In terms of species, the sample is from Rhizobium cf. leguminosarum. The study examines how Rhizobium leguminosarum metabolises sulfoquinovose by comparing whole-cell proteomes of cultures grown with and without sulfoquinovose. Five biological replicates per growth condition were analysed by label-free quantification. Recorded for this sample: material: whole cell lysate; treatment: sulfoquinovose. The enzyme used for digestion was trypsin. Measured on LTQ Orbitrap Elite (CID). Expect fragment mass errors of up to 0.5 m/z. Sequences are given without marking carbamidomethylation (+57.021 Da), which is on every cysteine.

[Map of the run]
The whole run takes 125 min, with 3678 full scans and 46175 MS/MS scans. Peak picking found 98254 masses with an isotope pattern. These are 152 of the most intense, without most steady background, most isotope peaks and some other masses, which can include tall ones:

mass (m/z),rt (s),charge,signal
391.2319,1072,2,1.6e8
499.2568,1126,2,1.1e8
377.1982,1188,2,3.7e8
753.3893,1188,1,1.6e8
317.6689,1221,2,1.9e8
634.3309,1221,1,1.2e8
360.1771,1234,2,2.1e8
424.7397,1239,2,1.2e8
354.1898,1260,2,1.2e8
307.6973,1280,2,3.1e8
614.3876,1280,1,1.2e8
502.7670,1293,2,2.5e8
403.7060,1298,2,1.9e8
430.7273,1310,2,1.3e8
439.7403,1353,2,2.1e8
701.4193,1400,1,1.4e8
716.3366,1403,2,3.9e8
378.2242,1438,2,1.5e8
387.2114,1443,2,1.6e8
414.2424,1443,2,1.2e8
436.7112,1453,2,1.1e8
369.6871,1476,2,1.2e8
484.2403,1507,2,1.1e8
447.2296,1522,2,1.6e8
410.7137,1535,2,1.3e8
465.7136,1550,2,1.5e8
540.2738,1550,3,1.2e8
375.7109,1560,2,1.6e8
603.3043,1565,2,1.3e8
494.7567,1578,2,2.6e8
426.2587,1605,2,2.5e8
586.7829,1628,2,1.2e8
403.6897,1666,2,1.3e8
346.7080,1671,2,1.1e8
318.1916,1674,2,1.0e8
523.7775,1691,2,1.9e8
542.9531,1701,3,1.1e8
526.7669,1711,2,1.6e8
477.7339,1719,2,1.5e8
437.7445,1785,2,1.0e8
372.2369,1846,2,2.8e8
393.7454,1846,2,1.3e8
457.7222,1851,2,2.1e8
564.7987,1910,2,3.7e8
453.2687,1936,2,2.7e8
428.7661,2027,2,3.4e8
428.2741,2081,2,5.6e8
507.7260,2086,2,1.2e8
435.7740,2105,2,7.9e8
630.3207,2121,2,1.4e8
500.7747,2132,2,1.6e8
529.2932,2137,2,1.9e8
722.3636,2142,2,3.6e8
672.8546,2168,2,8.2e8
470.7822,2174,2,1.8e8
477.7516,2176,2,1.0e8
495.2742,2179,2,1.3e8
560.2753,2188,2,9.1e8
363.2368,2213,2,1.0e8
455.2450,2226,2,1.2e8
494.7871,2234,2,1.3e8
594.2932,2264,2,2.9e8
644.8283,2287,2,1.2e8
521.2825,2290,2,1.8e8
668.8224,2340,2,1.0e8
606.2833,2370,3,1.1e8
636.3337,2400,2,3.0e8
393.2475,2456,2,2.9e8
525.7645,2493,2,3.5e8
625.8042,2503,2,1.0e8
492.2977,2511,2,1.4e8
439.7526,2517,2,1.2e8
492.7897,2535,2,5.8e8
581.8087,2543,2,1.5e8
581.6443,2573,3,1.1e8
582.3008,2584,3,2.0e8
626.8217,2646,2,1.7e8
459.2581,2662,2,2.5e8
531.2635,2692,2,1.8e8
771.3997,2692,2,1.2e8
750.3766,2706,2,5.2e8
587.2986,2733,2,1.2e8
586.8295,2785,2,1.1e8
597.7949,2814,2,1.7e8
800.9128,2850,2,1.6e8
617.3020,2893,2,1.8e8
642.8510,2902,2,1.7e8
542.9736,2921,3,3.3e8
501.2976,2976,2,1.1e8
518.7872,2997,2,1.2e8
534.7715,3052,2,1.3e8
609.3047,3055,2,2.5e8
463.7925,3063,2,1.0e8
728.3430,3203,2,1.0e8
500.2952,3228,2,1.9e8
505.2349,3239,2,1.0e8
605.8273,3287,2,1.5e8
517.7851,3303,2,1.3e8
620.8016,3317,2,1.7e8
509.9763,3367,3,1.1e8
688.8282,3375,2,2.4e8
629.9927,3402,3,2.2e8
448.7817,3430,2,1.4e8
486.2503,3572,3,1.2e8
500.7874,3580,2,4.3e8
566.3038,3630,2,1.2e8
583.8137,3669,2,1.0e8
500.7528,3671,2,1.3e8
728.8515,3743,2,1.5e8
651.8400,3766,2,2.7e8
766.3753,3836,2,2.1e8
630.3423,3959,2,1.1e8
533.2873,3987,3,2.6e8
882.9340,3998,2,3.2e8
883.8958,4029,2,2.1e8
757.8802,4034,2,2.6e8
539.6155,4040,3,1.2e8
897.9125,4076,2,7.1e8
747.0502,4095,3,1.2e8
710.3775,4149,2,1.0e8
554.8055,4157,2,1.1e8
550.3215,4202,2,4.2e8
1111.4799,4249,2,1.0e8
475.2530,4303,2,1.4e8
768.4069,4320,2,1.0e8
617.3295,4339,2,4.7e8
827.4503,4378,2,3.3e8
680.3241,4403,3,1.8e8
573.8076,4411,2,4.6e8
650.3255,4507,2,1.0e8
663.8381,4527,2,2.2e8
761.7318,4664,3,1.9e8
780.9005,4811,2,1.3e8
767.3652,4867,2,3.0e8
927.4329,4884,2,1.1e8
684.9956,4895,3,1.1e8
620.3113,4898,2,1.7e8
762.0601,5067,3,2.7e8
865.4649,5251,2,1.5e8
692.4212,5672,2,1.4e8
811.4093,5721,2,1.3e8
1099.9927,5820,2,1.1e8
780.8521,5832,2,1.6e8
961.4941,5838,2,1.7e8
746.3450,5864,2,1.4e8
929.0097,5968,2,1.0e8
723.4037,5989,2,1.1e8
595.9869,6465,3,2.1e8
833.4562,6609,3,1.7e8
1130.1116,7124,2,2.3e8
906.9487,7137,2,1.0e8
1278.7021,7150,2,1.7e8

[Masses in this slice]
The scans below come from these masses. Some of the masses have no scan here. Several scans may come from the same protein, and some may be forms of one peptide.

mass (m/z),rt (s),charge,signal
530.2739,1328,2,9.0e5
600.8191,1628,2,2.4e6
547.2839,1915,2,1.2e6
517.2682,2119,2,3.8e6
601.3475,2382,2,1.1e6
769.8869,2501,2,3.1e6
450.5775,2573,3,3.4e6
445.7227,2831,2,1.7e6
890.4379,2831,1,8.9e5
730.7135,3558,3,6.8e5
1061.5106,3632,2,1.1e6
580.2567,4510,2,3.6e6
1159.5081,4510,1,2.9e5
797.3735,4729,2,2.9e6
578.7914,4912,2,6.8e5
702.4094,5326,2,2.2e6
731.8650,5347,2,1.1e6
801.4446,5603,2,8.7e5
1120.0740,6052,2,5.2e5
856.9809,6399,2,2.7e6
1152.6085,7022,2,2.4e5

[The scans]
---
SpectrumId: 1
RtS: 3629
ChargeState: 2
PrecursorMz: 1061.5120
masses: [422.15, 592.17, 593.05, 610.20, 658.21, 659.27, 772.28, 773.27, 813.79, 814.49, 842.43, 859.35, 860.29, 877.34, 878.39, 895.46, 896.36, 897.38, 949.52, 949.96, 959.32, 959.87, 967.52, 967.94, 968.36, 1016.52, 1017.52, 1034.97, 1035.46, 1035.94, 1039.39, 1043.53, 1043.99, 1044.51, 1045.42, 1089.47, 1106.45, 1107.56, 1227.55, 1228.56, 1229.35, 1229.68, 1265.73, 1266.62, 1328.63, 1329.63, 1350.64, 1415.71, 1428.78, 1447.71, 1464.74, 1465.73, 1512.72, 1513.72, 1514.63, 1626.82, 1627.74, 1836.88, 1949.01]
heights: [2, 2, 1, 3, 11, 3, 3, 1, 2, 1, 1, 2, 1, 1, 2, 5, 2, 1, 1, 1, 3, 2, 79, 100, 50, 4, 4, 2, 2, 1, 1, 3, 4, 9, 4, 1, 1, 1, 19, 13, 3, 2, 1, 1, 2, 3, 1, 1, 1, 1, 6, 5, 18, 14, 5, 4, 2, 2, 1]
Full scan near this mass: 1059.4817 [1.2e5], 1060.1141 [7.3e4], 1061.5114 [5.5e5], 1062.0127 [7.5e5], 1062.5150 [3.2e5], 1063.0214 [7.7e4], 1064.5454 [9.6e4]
Call: STPPINPSTPNPFNPEQER (0.99)
From: Band 7 domain-containing protein (A4U53_05290, A0A179BGE8, Rhizobium leguminosarum)
Matched peaks:
b6	610.20
y5	658.21
y5 13C	659.27
y6	772.28
y6 13C	773.27
b9-NH3	878.39
b9	895.46
b9 13C	896.36
y17++	967.94
y8	1016.52
y10	1227.55
y10 13C	1228.56
b13	1350.64
b14	1464.74
b14 13C	1465.73
y13	1512.72
y13 13C	1513.72
y14	1626.82
y14 13C	1627.74

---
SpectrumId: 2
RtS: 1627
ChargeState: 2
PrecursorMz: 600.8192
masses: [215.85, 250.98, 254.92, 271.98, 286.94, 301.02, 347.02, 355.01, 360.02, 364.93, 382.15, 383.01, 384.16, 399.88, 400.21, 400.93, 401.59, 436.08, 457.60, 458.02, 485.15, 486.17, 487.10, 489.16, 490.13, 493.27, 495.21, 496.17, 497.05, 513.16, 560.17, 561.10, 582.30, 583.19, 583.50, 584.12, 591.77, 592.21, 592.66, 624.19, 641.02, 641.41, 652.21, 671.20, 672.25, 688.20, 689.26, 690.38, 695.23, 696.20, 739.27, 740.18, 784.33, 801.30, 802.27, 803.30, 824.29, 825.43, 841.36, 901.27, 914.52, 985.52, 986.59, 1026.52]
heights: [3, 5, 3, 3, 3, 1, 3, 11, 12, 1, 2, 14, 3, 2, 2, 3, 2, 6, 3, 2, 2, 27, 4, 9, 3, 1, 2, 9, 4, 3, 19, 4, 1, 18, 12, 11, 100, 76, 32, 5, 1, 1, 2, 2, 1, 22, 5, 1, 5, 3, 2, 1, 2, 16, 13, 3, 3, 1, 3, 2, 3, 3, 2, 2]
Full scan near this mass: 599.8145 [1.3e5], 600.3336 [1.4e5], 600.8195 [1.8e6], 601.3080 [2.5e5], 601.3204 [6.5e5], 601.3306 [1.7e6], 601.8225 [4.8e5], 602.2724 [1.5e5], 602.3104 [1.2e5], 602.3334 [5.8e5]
Call: QSAILQAEGQR (0.99)
From: Band 7 domain-containing protein (A4U53_05290, A0A179BGE8, Rhizobium leguminosarum)
Matched peaks:
b2	215.85
b3	286.94
y3	360.02
b4-NH3	383.01
b4-NH3 13C	384.16
b4	400.21
y8++	457.60
y4	489.16
y4 13C	490.13
b5-H2O	495.21
b5-NH3	496.17
b5-NH3 13C	497.05
b5	513.16
y5	560.17
y5 13C	561.10
prec-H2O++	591.77
b6-NH3	624.19
y6-NH3	671.20
y6	688.20
y6 13C	689.26
b7-NH3	695.23
y7-NH3	784.33
y7	801.30
b8-NH3	824.29
b8-NH3 13C	825.43
b8	841.36
y8	914.52
y9	985.52
y9 13C	986.59
b10	1026.52

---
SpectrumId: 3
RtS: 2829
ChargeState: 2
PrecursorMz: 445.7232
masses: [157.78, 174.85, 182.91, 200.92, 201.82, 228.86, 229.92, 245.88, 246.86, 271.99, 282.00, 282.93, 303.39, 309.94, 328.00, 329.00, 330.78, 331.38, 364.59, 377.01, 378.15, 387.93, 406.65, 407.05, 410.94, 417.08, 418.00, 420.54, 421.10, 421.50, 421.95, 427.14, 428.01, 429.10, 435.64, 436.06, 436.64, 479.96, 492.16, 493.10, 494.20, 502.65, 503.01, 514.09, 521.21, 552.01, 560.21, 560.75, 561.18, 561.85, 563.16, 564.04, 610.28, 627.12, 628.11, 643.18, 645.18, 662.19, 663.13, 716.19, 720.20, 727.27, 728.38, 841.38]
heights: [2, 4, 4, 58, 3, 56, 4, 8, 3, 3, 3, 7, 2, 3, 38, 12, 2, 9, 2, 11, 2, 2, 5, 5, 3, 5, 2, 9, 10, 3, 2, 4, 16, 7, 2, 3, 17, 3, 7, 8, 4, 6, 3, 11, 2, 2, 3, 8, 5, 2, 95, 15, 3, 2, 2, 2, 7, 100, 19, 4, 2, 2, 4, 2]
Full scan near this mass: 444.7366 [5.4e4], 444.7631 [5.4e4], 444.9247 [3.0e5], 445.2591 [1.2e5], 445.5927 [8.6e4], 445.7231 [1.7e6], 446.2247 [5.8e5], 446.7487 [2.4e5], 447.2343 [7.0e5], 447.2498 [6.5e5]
Call: DLVDAMAR (0.98)
From: Band 7 domain-containing protein (A4U53_05290, A0A179BGE8, Rhizobium leguminosarum)
Matched peaks:
a2	200.92
b2	228.86
y2	245.88
y5++	282.00
b3-H2O	309.94
b3	328.00
y6++	331.38
y3	377.01
y3 13C	378.15
prec-H2O++	436.64
b5	514.09
y5	563.16
y5 13C	564.04
b6-H2O	627.12
y6	662.19
y6 13C	663.13
b7	716.19

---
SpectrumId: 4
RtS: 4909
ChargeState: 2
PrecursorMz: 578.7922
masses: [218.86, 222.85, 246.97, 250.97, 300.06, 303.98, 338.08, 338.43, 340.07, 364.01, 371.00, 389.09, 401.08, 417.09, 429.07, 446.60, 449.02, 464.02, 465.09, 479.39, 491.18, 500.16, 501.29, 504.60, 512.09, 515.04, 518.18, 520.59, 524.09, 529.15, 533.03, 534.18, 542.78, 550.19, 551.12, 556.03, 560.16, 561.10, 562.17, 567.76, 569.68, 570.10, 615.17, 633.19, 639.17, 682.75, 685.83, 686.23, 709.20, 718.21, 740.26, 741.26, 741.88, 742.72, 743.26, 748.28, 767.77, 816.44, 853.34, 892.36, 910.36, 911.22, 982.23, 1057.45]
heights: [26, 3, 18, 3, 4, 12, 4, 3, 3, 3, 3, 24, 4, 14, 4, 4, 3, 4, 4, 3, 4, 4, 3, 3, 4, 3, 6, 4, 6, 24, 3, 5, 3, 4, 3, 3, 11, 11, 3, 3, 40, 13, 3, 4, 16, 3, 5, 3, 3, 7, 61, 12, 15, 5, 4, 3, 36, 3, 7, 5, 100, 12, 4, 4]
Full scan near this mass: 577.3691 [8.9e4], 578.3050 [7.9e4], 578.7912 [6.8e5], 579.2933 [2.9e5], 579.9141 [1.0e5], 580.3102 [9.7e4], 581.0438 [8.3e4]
Call: VFGLTDWYR (0.99)
From: NADP-dependent oxidoreductase (ELI03_33205, A0A4Q8X6P7, Rhizobium leguminosarum)
Matched peaks:
b2	246.97
b3	303.98
y2	338.08
a4	389.09
b4	417.09
b5-H2O	500.16
b5	518.18
y3	524.09
y8++	529.15
prec-H2O++	569.68
b6-H2O	615.17
b6	633.19
y4	639.17
y5	740.26
y5 13C	741.26
y6	853.34
y7-H2O	892.36
y7	910.36
y7 13C	911.22
y8	1057.45

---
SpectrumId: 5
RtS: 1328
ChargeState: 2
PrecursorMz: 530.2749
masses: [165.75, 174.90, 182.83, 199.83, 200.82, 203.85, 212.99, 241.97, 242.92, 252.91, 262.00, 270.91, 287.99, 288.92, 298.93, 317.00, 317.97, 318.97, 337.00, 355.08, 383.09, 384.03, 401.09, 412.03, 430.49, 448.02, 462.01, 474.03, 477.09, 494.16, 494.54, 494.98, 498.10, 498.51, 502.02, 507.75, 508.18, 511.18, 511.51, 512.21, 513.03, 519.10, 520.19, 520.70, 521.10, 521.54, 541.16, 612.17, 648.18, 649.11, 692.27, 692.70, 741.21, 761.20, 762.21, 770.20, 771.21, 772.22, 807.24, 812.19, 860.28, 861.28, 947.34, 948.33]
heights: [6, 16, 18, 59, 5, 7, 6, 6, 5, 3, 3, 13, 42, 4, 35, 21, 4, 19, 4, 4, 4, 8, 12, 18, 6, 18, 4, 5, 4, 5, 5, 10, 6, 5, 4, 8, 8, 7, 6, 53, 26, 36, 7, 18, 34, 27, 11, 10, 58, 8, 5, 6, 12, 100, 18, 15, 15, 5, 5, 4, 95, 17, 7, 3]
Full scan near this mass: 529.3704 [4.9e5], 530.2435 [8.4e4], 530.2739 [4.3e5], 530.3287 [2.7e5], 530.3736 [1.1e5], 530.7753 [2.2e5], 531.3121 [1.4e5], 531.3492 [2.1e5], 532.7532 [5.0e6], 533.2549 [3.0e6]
Call: AQVLEAEGSR (0.99)
From: Band 7 domain-containing protein (A4U53_05290, A0A179BGE8, Rhizobium leguminosarum)
Matched peaks:
y1	174.90
b2-NH3	182.83
b2	199.83
y2	262.00
a3	270.91
b3	298.93
y3	318.97
a4	384.03
b4	412.03
y4	448.02
y9++	494.54
y5-NH3	502.02
y5	519.10
y5 13C	520.19
prec-H2O++	521.10
b5	541.16
b6	612.17
y6	648.18
y6 13C	649.11
b7	741.21
y7	761.20
y7 13C	762.21
a8	770.20
y8	860.28
y8 13C	861.28

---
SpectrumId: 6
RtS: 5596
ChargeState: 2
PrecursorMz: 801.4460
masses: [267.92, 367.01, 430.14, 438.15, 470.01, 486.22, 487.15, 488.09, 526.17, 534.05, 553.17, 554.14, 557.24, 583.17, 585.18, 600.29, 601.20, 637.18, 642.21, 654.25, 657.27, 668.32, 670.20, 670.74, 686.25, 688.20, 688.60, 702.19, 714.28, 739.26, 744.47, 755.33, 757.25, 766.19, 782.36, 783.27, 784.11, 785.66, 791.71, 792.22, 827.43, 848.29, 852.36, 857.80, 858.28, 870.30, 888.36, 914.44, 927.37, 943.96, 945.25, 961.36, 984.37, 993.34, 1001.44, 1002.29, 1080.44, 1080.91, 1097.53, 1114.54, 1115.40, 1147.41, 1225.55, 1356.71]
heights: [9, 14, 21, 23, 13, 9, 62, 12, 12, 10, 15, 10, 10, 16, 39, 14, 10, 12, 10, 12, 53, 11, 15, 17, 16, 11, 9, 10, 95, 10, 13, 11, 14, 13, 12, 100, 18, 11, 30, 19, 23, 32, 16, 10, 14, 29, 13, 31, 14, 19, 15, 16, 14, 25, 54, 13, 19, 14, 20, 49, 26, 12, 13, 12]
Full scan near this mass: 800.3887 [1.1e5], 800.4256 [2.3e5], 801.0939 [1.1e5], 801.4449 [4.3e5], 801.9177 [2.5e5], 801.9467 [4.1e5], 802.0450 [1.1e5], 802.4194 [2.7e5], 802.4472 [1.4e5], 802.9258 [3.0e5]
Call: EASSILSSLGGIGAIAR (0.99)
From: Band 7 domain-containing protein (A4U53_05290, A0A179BGE8, Rhizobium leguminosarum)
Matched peaks:
y4	430.14
b5-H2O	470.01
y5	487.15
b5	488.09
b6-H2O	583.17
y6	600.29
b6	601.20
y7	657.27
b7-H2O	670.20
b7	688.20
y8	714.28
b8-H2O	757.25
prec-H2O++	792.22
y9	827.43
b9-H2O	870.30
b9	888.36
y10	914.44
b10-H2O	927.37
b10	945.25
b11-H2O	984.37
y11	1001.44
y12-NH3 or b12-H2O	1097.53
y12	1114.54
b14-H2O	1225.55
b15	1356.71

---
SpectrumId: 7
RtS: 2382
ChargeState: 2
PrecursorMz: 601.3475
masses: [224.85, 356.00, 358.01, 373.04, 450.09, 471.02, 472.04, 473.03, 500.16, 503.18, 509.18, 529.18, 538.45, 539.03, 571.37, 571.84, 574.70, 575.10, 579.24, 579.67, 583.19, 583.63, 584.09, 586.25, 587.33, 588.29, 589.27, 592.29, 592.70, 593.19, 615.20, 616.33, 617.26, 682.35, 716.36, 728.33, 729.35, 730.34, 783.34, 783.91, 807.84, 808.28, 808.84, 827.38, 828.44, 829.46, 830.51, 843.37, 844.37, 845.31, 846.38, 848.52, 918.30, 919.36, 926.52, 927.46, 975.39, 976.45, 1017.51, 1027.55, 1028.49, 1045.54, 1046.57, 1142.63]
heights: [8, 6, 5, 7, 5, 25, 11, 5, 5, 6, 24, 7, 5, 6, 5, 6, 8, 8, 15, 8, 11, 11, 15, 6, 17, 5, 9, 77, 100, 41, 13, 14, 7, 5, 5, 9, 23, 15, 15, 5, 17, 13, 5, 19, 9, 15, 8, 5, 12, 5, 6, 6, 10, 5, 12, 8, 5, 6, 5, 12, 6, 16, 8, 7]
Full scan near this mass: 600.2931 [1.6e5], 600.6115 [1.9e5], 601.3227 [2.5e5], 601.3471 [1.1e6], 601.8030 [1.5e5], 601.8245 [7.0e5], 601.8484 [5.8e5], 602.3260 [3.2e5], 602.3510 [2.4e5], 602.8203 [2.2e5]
Call: RSELELVVTR (0.99)
From: ATPase (BA011_01625, A0A1B1C4A2, Rhizobium leguminosarum)
Matched peaks:
b3	373.04
y5	587.33
y5 13C	588.29
prec-H2O++	592.70
b5	615.20
y6	716.36
b6	728.33
b7	827.38
b7 13C	828.44
y7	829.46
y7 13C	830.51
b8	926.52
b8 13C	927.46
b9	1027.55
y9	1045.54
y9 13C	1046.57

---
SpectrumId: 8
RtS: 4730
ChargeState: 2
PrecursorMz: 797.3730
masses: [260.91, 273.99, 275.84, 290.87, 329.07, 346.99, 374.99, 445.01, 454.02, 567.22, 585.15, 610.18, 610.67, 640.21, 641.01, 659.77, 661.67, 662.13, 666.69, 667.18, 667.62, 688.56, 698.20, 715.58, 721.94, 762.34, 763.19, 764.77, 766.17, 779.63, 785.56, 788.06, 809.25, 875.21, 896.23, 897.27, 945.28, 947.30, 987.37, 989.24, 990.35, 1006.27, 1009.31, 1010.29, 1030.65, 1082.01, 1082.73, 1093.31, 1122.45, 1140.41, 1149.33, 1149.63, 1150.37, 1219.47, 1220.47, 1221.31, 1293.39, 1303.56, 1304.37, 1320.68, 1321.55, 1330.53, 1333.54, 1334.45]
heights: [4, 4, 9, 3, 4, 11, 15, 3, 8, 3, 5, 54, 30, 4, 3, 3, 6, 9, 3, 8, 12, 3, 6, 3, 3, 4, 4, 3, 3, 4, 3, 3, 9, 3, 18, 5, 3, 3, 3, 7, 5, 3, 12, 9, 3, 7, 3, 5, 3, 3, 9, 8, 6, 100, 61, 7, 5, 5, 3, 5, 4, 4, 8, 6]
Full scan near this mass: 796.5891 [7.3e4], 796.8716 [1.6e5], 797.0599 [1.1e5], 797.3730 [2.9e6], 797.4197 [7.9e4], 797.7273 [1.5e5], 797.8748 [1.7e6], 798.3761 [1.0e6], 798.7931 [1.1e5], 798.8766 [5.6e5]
Call: SMGVPLLSCEMDVR (0.50) or SMGVPILSCEMDVR (0.50)
Mass alone cannot separate the I and L versions.
From: ATPase (BA011_01625, A0A1B1C4A2, Rhizobium leguminosarum)
Matched peaks for the leading candidate:
y2	273.99
b3	275.84
a4	346.99
b4	374.99
b5-H2O	454.02
b6-H2O	567.22
b6	585.15
y10++	610.18
y11++	659.77
b7	698.20
y6	809.25
y7	896.23
y7 13C	897.27
b9	945.28
y8	1009.31
y8 13C	1010.29
y9	1122.45
y10	1219.47
y10 13C	1220.47

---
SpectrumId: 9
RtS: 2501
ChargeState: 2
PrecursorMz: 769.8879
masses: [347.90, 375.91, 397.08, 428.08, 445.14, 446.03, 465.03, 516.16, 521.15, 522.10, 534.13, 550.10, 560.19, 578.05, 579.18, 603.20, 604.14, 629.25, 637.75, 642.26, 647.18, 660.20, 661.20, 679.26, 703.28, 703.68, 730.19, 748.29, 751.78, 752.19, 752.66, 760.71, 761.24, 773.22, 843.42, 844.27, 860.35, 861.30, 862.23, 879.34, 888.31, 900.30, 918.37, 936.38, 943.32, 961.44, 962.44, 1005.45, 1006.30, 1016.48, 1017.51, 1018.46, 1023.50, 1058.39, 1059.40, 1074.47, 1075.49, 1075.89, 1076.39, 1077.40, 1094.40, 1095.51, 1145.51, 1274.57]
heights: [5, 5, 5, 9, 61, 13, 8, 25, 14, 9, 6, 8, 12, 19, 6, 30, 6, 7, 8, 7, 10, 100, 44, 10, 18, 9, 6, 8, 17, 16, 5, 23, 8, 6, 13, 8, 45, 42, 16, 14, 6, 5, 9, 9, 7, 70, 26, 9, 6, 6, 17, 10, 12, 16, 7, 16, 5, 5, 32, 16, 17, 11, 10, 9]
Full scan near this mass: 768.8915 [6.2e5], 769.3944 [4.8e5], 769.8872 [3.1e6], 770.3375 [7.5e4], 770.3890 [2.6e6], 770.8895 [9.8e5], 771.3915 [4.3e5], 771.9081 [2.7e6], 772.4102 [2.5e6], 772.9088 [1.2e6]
Call: YTEALTSIGSAPNSK (0.99)
From: Band 7 domain-containing protein (A4U53_05290, A0A179BGE8, Rhizobium leguminosarum)
Matched peaks:
b3-H2O	375.91
y4-NH3	428.08
y4	445.14
y4 13C	446.03
b4	465.03
y5	516.16
a5	550.10
b5-H2O	560.19
b5	578.05
b5 13C	579.18
y6	603.20
y6 13C	604.14
y13++	637.75
y7-H2O	642.26
y7	660.20
y7 13C	661.20
b6	679.26
b7-H2O	748.29
prec-H2O++	760.71
y8	773.22
y9	860.35
b8	879.34
b9-H2O	918.37
b9	936.38
y10-H2O	943.32
y10	961.44
y10 13C	962.44
b10-H2O	1005.45
b10-H2O 13C	1006.30
b10	1023.50
y11	1074.47
y11 13C	1075.49
b11-H2O	1076.39
b11-H2O 13C	1077.40
b11	1094.40
b11 13C	1095.51
y12	1145.51
y13	1274.57

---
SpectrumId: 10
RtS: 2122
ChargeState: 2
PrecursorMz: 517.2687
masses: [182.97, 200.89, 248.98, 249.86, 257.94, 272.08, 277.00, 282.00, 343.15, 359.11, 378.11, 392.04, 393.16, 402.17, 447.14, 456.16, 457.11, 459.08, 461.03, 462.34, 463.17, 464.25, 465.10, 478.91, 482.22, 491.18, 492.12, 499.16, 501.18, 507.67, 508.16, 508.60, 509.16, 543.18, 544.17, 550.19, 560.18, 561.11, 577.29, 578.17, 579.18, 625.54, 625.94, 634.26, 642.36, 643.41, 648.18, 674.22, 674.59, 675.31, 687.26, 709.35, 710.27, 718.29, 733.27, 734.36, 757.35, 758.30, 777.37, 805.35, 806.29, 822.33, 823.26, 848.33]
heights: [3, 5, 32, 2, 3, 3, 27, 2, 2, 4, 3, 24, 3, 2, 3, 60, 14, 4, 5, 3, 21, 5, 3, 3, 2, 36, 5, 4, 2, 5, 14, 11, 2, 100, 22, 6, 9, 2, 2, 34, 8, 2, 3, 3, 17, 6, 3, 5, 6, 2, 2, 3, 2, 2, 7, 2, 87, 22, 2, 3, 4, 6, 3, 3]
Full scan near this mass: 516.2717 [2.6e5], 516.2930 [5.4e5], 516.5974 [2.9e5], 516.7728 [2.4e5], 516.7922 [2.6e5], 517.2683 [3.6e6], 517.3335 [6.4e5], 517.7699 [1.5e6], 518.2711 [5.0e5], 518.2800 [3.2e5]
Call: YLDVSPPSR (0.99)
From: ATPase (BA011_01625, A0A1B1C4A2, Rhizobium leguminosarum)
Matched peaks:
a2	248.98
b2	277.00
y3	359.11
b3	392.04
b3 13C	393.16
y4	456.16
y4 13C	457.11
a4	463.17
b4	491.18
b4 13C	492.12
prec-H2O++	508.16
y5	543.18
y5 13C	544.17
a5	550.19
b5-H2O	560.18
b5-H2O 13C	561.11
b5	578.17
b5 13C	579.18
y6	642.36
y6 13C	643.41
y7	757.35
y7 13C	758.30

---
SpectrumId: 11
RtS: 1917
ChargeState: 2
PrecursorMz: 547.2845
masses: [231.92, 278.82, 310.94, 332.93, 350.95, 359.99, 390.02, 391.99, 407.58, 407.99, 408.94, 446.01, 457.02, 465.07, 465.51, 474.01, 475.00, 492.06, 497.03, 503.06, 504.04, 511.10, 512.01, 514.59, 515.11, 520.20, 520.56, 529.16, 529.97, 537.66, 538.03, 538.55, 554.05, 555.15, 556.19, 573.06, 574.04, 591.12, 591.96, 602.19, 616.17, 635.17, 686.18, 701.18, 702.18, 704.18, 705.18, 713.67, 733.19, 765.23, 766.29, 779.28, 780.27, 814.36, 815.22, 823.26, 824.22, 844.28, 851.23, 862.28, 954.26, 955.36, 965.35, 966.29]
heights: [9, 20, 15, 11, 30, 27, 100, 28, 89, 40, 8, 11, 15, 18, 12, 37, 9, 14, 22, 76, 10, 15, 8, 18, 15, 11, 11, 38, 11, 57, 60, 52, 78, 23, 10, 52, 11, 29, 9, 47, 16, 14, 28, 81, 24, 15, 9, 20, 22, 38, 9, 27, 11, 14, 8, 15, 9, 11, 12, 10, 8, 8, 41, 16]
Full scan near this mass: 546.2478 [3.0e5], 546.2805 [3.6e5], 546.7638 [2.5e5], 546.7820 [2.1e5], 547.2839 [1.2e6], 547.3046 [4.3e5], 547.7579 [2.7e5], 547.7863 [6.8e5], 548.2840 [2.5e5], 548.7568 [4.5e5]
Call: EAGAYVIGTGR (0.99)
From: NADP-dependent oxidoreductase (ELI03_33205, A0A4Q8X6P7, Rhizobium leguminosarum)
Matched peaks:
y2	231.92
b4-H2O	310.94
y3	332.93
y4	390.02
b5-H2O	474.01
b5-H2O 13C	475.00
b5	492.06
y5	503.06
y5 13C	504.04
prec-H2O++	538.03
b6	591.12
b6 13C	591.96
y6	602.19
b7-H2O	686.18
b7	704.18
b7 13C	705.18
y7	765.23
y7 13C	766.29
b9-H2O	844.28
b9	862.28

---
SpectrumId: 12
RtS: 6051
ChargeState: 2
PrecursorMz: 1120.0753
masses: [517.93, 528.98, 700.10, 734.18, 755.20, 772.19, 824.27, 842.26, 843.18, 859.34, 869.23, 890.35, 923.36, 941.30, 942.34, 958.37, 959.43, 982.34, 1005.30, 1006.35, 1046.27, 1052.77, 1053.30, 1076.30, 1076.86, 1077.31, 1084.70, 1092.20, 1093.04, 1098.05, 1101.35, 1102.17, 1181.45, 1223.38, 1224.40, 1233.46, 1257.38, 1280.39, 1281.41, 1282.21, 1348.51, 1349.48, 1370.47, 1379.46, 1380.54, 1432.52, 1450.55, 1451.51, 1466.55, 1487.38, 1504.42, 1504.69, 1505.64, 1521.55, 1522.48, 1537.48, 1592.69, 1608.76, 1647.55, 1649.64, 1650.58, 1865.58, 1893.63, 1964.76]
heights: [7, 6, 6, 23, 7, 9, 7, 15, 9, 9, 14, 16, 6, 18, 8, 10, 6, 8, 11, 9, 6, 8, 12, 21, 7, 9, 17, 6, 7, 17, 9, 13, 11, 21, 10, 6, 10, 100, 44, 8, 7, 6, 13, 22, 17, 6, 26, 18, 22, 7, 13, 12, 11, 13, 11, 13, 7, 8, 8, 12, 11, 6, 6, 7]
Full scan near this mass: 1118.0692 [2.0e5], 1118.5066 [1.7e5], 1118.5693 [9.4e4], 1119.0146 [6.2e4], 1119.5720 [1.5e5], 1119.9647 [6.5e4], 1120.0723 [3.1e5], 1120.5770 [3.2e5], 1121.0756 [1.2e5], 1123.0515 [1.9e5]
Call: MVSEAIAAGDIQAINYFVAQK (0.99)
From: Band 7 domain-containing protein (A4U53_05290, A0A179BGE8, Rhizobium leguminosarum)
Matched peaks:
b5	517.93
y13++	734.18
y7	869.23
y8	982.34
y19++	1005.30
y9	1053.30
y10	1181.45
b13	1257.38
b14	1370.47
y13	1466.55
y14	1537.48
y15	1608.76
b16	1647.55
b18	1893.63
b19	1964.76

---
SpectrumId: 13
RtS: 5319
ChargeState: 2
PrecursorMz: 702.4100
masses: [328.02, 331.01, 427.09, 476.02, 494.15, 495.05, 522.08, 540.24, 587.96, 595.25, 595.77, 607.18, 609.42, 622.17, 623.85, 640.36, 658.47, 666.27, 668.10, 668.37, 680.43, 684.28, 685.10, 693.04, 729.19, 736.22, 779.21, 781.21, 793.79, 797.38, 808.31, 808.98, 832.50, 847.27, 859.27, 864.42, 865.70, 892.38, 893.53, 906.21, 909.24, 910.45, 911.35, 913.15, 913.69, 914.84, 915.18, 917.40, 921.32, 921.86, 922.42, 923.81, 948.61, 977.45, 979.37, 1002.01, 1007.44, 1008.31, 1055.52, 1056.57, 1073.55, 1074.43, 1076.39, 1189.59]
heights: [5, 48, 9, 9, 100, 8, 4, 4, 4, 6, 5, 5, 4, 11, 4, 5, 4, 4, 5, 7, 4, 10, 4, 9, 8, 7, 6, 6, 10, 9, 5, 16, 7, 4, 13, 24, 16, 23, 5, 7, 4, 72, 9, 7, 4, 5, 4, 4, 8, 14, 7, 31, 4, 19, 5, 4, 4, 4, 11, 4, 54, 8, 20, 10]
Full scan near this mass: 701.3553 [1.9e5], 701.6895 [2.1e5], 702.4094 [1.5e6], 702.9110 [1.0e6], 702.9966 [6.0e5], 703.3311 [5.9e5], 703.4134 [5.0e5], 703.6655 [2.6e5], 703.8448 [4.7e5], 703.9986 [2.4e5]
Call: TLLVLQELYPSK (0.99)
From: ATPase (BA011_01625, A0A1B1C4A2, Rhizobium leguminosarum)
Matched peaks:
b3	328.02
y3	331.01
b4	427.09
y4	494.15
y4 13C	495.05
b5	540.24
y10++	595.25
y5	607.18
a6	640.36
b6	668.37
y6	736.22
b7	797.38
y7-NH3	847.27
y7	864.42
b8-H2O	892.38
b8	910.45
b8 13C	911.35
y8	977.45
b9-H2O	1055.52
b9	1073.55
b9 13C	1074.43
y9	1076.39
y10	1189.59

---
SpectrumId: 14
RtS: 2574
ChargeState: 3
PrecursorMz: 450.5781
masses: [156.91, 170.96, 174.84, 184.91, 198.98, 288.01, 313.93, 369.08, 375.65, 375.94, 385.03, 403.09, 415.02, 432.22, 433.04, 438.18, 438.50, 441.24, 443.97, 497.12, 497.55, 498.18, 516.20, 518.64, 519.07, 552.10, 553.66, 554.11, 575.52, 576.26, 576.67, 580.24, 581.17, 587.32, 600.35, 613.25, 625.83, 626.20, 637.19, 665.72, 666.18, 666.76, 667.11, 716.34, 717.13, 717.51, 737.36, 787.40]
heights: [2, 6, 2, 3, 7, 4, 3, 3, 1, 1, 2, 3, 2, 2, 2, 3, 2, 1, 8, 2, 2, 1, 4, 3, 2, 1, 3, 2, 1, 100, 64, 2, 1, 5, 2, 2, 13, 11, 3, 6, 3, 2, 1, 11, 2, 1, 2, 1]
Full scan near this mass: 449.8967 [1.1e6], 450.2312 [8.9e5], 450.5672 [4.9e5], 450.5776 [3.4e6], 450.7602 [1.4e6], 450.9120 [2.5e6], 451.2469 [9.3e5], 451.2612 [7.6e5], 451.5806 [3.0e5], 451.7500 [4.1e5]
Call: VVDEAVHPWGIK (0.90)
From: Band 7 domain-containing protein (A4U53_05290, A0A179BGE8, Rhizobium leguminosarum)
Matched peaks:
b2	198.98
y10++	576.26
b6	613.25
y11++	625.83

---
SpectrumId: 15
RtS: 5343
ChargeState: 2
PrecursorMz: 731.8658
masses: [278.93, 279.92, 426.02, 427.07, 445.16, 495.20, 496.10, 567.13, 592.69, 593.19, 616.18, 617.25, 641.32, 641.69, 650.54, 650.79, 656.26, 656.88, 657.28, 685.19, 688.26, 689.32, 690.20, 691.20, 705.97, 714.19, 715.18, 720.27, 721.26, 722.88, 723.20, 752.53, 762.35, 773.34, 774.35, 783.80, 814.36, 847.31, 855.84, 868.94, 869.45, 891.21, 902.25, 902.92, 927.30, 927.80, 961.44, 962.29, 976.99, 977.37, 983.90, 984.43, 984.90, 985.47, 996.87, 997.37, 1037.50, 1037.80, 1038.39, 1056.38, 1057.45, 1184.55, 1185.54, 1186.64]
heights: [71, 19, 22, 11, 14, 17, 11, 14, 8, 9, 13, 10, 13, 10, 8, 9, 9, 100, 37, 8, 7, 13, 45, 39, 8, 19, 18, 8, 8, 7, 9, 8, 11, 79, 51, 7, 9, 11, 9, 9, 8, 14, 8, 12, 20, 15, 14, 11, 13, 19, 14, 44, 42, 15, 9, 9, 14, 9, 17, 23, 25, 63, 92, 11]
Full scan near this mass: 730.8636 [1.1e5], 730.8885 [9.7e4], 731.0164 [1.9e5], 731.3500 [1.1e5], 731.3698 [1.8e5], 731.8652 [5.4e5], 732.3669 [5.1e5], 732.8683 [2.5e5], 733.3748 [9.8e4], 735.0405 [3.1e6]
Call: DYKPIGVTYFPY (0.98)
From: ABC transporter substrate-binding protein (A4A59_12955, A0A154INA9, Rhizobium leguminosarum)
Matched peaks:
b2 or y2	278.93
y3	426.02
b5	617.25
b11++	641.32
b6-H2O	656.26
y5	690.20
prec-H2O++	722.88
b7	773.34
b7 13C	774.35
b9	1037.50
y9-H2O	1038.39
y9	1056.38
y10	1184.55

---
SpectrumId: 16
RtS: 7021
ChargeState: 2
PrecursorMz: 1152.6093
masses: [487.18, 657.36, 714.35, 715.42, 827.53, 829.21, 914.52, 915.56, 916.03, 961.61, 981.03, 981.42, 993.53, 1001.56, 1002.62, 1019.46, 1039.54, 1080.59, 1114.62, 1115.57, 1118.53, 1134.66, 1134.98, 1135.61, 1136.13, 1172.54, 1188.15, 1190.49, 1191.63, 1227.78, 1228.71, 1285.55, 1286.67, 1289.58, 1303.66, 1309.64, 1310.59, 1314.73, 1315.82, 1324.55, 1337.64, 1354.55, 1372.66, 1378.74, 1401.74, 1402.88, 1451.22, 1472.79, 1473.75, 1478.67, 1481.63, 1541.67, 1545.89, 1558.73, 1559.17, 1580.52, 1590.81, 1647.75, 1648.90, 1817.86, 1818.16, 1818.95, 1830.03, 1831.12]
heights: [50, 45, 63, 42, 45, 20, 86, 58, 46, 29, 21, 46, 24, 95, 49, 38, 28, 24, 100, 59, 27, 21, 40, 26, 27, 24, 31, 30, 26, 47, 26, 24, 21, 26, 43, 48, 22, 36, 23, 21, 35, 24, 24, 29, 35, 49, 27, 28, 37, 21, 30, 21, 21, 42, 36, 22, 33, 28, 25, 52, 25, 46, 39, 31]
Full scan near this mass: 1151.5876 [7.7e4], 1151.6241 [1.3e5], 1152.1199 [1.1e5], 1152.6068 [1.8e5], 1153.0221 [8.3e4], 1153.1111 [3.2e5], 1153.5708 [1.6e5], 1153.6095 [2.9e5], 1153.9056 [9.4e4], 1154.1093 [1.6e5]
Relative to scan 6, this peptide measures about 702.33 Da heavier. Recurring here: that scan's y5, y7, y8, y9, y10, y11 and y12. Moved by the same mass: that scan's b5 to 1190.49 (b11 here), b6 to 1303.66 (b12 here), b9 to 1590.81 (b15 here), b10 to 1647.75 (b16 here).
Call: IVMMPMEASSILSSLGGIGAIAR (0.99)
From: Band 7 domain-containing protein (A4U53_05290, A0A179BGE8, Rhizobium leguminosarum)
Matched peaks:
y5	487.18
y7	657.36
y8	714.35
y9	827.53
y10	914.52
y10 13C	915.56
y20++	981.03
y11	1001.56
y11 13C	1002.62
y12	1114.62
y12 13C	1115.57
b11-H2O	1172.54
b11	1190.49
b11 13C	1191.63
y13	1227.78
y13 13C	1228.71
b12-H2O	1285.55
b12-H2O 13C	1286.67
b12	1303.66
y14	1314.73
y14 13C	1315.82
b13-H2O	1372.66
y15	1401.74
y16	1472.79
b15	1590.81
b16	1647.75
b16 13C	1648.90
b18	1817.86
y19	1830.03
y19 13C	1831.12

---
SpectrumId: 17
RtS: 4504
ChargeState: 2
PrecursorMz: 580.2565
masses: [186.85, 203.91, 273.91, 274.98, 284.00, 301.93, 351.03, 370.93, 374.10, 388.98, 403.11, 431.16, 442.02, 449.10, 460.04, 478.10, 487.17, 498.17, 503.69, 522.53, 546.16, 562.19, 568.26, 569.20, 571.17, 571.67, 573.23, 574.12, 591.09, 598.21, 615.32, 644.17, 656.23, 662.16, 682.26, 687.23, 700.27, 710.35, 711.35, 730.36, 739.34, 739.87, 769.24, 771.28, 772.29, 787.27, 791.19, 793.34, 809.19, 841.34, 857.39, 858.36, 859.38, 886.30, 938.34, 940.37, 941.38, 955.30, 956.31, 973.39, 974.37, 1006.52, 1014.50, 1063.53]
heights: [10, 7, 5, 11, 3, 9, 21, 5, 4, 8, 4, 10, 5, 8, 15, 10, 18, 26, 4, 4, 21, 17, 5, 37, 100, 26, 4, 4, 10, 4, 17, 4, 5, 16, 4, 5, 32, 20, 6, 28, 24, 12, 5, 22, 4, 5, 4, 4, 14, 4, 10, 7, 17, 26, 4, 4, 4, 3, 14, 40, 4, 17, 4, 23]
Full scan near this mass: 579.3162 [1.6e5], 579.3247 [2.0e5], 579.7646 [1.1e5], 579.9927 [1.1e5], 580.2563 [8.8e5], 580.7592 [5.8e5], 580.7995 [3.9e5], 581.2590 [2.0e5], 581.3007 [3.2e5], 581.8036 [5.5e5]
Call: DASDAMAFFGK (0.99)
From: ATPase (BA011_01625, A0A1B1C4A2, Rhizobium leguminosarum)
Matched peaks:
b2	186.85
y2	203.91
b3	273.91
y3	351.03
b4-H2O	370.93
b4	388.98
b5-H2O	442.02
b5	460.04
y9++	487.17
y4	498.17
y5	569.20
prec-H2O++	571.17
b6-H2O	573.23
b6	591.09
b7-H2O	644.17
b7	662.16
y6-H2O	682.26
y6	700.27
y7	771.28
y7 13C	772.29
b8-H2O	791.19
b8	809.19
y8	886.30
b9-H2O	938.34
y9-H2O	955.30
b9	956.31
y9	973.39
y9 13C	974.37

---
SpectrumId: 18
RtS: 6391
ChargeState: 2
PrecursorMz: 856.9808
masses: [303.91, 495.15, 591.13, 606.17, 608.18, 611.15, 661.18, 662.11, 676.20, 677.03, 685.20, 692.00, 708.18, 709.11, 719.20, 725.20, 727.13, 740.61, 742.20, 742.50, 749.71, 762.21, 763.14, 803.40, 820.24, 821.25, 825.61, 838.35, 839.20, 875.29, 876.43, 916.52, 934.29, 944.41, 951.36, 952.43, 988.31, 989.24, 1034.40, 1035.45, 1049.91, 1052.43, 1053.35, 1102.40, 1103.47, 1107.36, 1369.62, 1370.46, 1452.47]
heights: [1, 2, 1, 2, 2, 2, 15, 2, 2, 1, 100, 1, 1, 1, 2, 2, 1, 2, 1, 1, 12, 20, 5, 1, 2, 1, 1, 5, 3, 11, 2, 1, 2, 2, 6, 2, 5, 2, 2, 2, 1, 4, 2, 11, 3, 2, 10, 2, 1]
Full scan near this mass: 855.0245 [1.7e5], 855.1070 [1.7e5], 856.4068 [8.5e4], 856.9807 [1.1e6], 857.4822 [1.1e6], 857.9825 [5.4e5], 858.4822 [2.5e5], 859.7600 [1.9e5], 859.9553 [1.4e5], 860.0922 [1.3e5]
Call: TLEPGLNLITPFIER (0.99)
From: Band 7 domain-containing protein (A4U53_05290, A0A179BGE8, Rhizobium leguminosarum)
Matched peaks:
y10++	608.18
b6	611.15
y5	661.18
y5 13C	662.11
y12-H2O++	676.20
y12++	685.20
b7	725.20
y13++	749.71
y6	762.21
y6 13C	763.14
b8-H2O	820.24
b8	838.35
b8 13C	839.20
y7	875.29
y7 13C	876.43
b9	951.36
b9 13C	952.43
y8	988.31
y8 13C	989.24
b10	1052.43
b10 13C	1053.35
y9	1102.40
y9 13C	1103.47
y12	1369.62
y12 13C	1370.46

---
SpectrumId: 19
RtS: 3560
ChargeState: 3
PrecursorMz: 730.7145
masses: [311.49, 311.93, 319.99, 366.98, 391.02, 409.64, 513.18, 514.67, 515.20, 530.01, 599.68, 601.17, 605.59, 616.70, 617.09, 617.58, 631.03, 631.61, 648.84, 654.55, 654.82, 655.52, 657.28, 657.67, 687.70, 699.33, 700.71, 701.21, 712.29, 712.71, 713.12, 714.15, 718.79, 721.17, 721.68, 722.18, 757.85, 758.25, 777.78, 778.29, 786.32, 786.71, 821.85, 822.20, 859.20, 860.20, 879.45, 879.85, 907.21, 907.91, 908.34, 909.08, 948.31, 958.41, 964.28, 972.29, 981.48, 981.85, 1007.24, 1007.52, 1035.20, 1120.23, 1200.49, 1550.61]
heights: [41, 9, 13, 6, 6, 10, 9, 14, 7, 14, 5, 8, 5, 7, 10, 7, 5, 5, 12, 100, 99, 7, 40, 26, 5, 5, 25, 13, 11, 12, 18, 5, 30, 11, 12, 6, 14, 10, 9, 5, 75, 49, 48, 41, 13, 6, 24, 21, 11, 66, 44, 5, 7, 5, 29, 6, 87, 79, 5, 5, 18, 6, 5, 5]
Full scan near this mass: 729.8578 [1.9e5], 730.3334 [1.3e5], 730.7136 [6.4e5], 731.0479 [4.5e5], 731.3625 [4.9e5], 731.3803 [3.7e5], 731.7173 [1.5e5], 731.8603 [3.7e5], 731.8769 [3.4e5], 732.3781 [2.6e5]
Call: EVFGDAGNSPSTPLPVPPRPR (0.99)
From: Band 7 domain-containing protein (A4U53_05290, A0A179BGE8, Rhizobium leguminosarum)
Matched peaks:
y5++	311.93
y7++	409.64
b6-H2O	601.17
y19+++	654.82
y12++	657.28
y13++	700.71
y6	721.68
y14++	757.85
y15++	786.32
y16++	821.85
y17++	879.45
y18++	907.91
y19++	981.48

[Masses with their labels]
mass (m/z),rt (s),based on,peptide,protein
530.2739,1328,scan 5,AQVLEAEGSR,Band 7 domain-containing protein (A0A179BGE8)
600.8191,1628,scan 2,QSAILQAEGQR,Band 7 domain-containing protein (A0A179BGE8)
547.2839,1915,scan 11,EAGAYVIGTGR,NADP-dependent oxidoreductase (A0A4Q8X6P7)
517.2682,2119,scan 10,YLDVSPPSR,ATPase (A0A1B1C4A2)
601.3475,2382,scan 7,RSELELVVTR,ATPase (A0A1B1C4A2)
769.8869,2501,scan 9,YTEALTSIGSAPNSK,Band 7 domain-containing protein (A0A179BGE8)
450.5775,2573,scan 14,VVDEAVHPWGIK,Band 7 domain-containing protein (A0A179BGE8)
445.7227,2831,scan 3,DLVDAMAR,Band 7 domain-containing protein (A0A179BGE8)
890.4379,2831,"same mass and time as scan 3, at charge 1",DLVDAMAR,Band 7 domain-containing protein (A0A179BGE8)
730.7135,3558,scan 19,EVFGDAGNSPSTPLPVPPRPR,Band 7 domain-containing protein (A0A179BGE8)
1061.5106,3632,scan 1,STPPINPSTPNPFNPEQER,Band 7 domain-containing protein (A0A179BGE8)
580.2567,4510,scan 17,DASDAMAFFGK,ATPase (A0A1B1C4A2)
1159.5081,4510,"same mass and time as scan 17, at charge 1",DASDAMAFFGK,ATPase (A0A1B1C4A2)
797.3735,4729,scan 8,SMGVPLLSCEMDVR (I or L uncertain),ATPase (A0A1B1C4A2)
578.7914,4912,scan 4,VFGLTDWYR,NADP-dependent oxidoreductase (A0A4Q8X6P7)
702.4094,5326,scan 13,TLLVLQELYPSK,ATPase (A0A1B1C4A2)
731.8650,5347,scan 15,DYKPIGVTYFPY,ABC transporter substrate-binding protein (A0A154INA9)
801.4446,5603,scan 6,EASSILSSLGGIGAIAR,Band 7 domain-containing protein (A0A179BGE8)
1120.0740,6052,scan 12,MVSEAIAAGDIQAINYFVAQK,Band 7 domain-containing protein (A0A179BGE8)
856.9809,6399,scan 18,TLEPGLNLITPFIER,Band 7 domain-containing protein (A0A179BGE8)
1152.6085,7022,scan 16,IVMMPMEASSILSSLGGIGAIAR,Band 7 domain-containing protein (A0A179BGE8)

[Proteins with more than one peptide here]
- Scans 1, 2, 3, 5, 6, 9, 12, 14, 16, 18 and 19: 11 peptides of Band 7 domain-containing protein (A4U53_05290, A0A179BGE8, Rhizobium leguminosarum). These scans cover residues 45-59, 147-158, 172-179, 189-198, 210-220, 243-322 and 328-346 of its 346 residues.
- Scans 4 and 11: 2 peptides of NADP-dependent oxidoreductase (ELI03_33205, A0A4Q8X6P7, Rhizobium leguminosarum). These scans cover residues 88-96 and 168-178 of its 305 residues.
- Scans 7, 8, 10, 13 and 17: 5 peptides of ATPase (BA011_01625, A0A1B1C4A2, Rhizobium leguminosarum). These scans cover residues 15-24, 51-64, 76-95 and 121-132 of its 164 residues.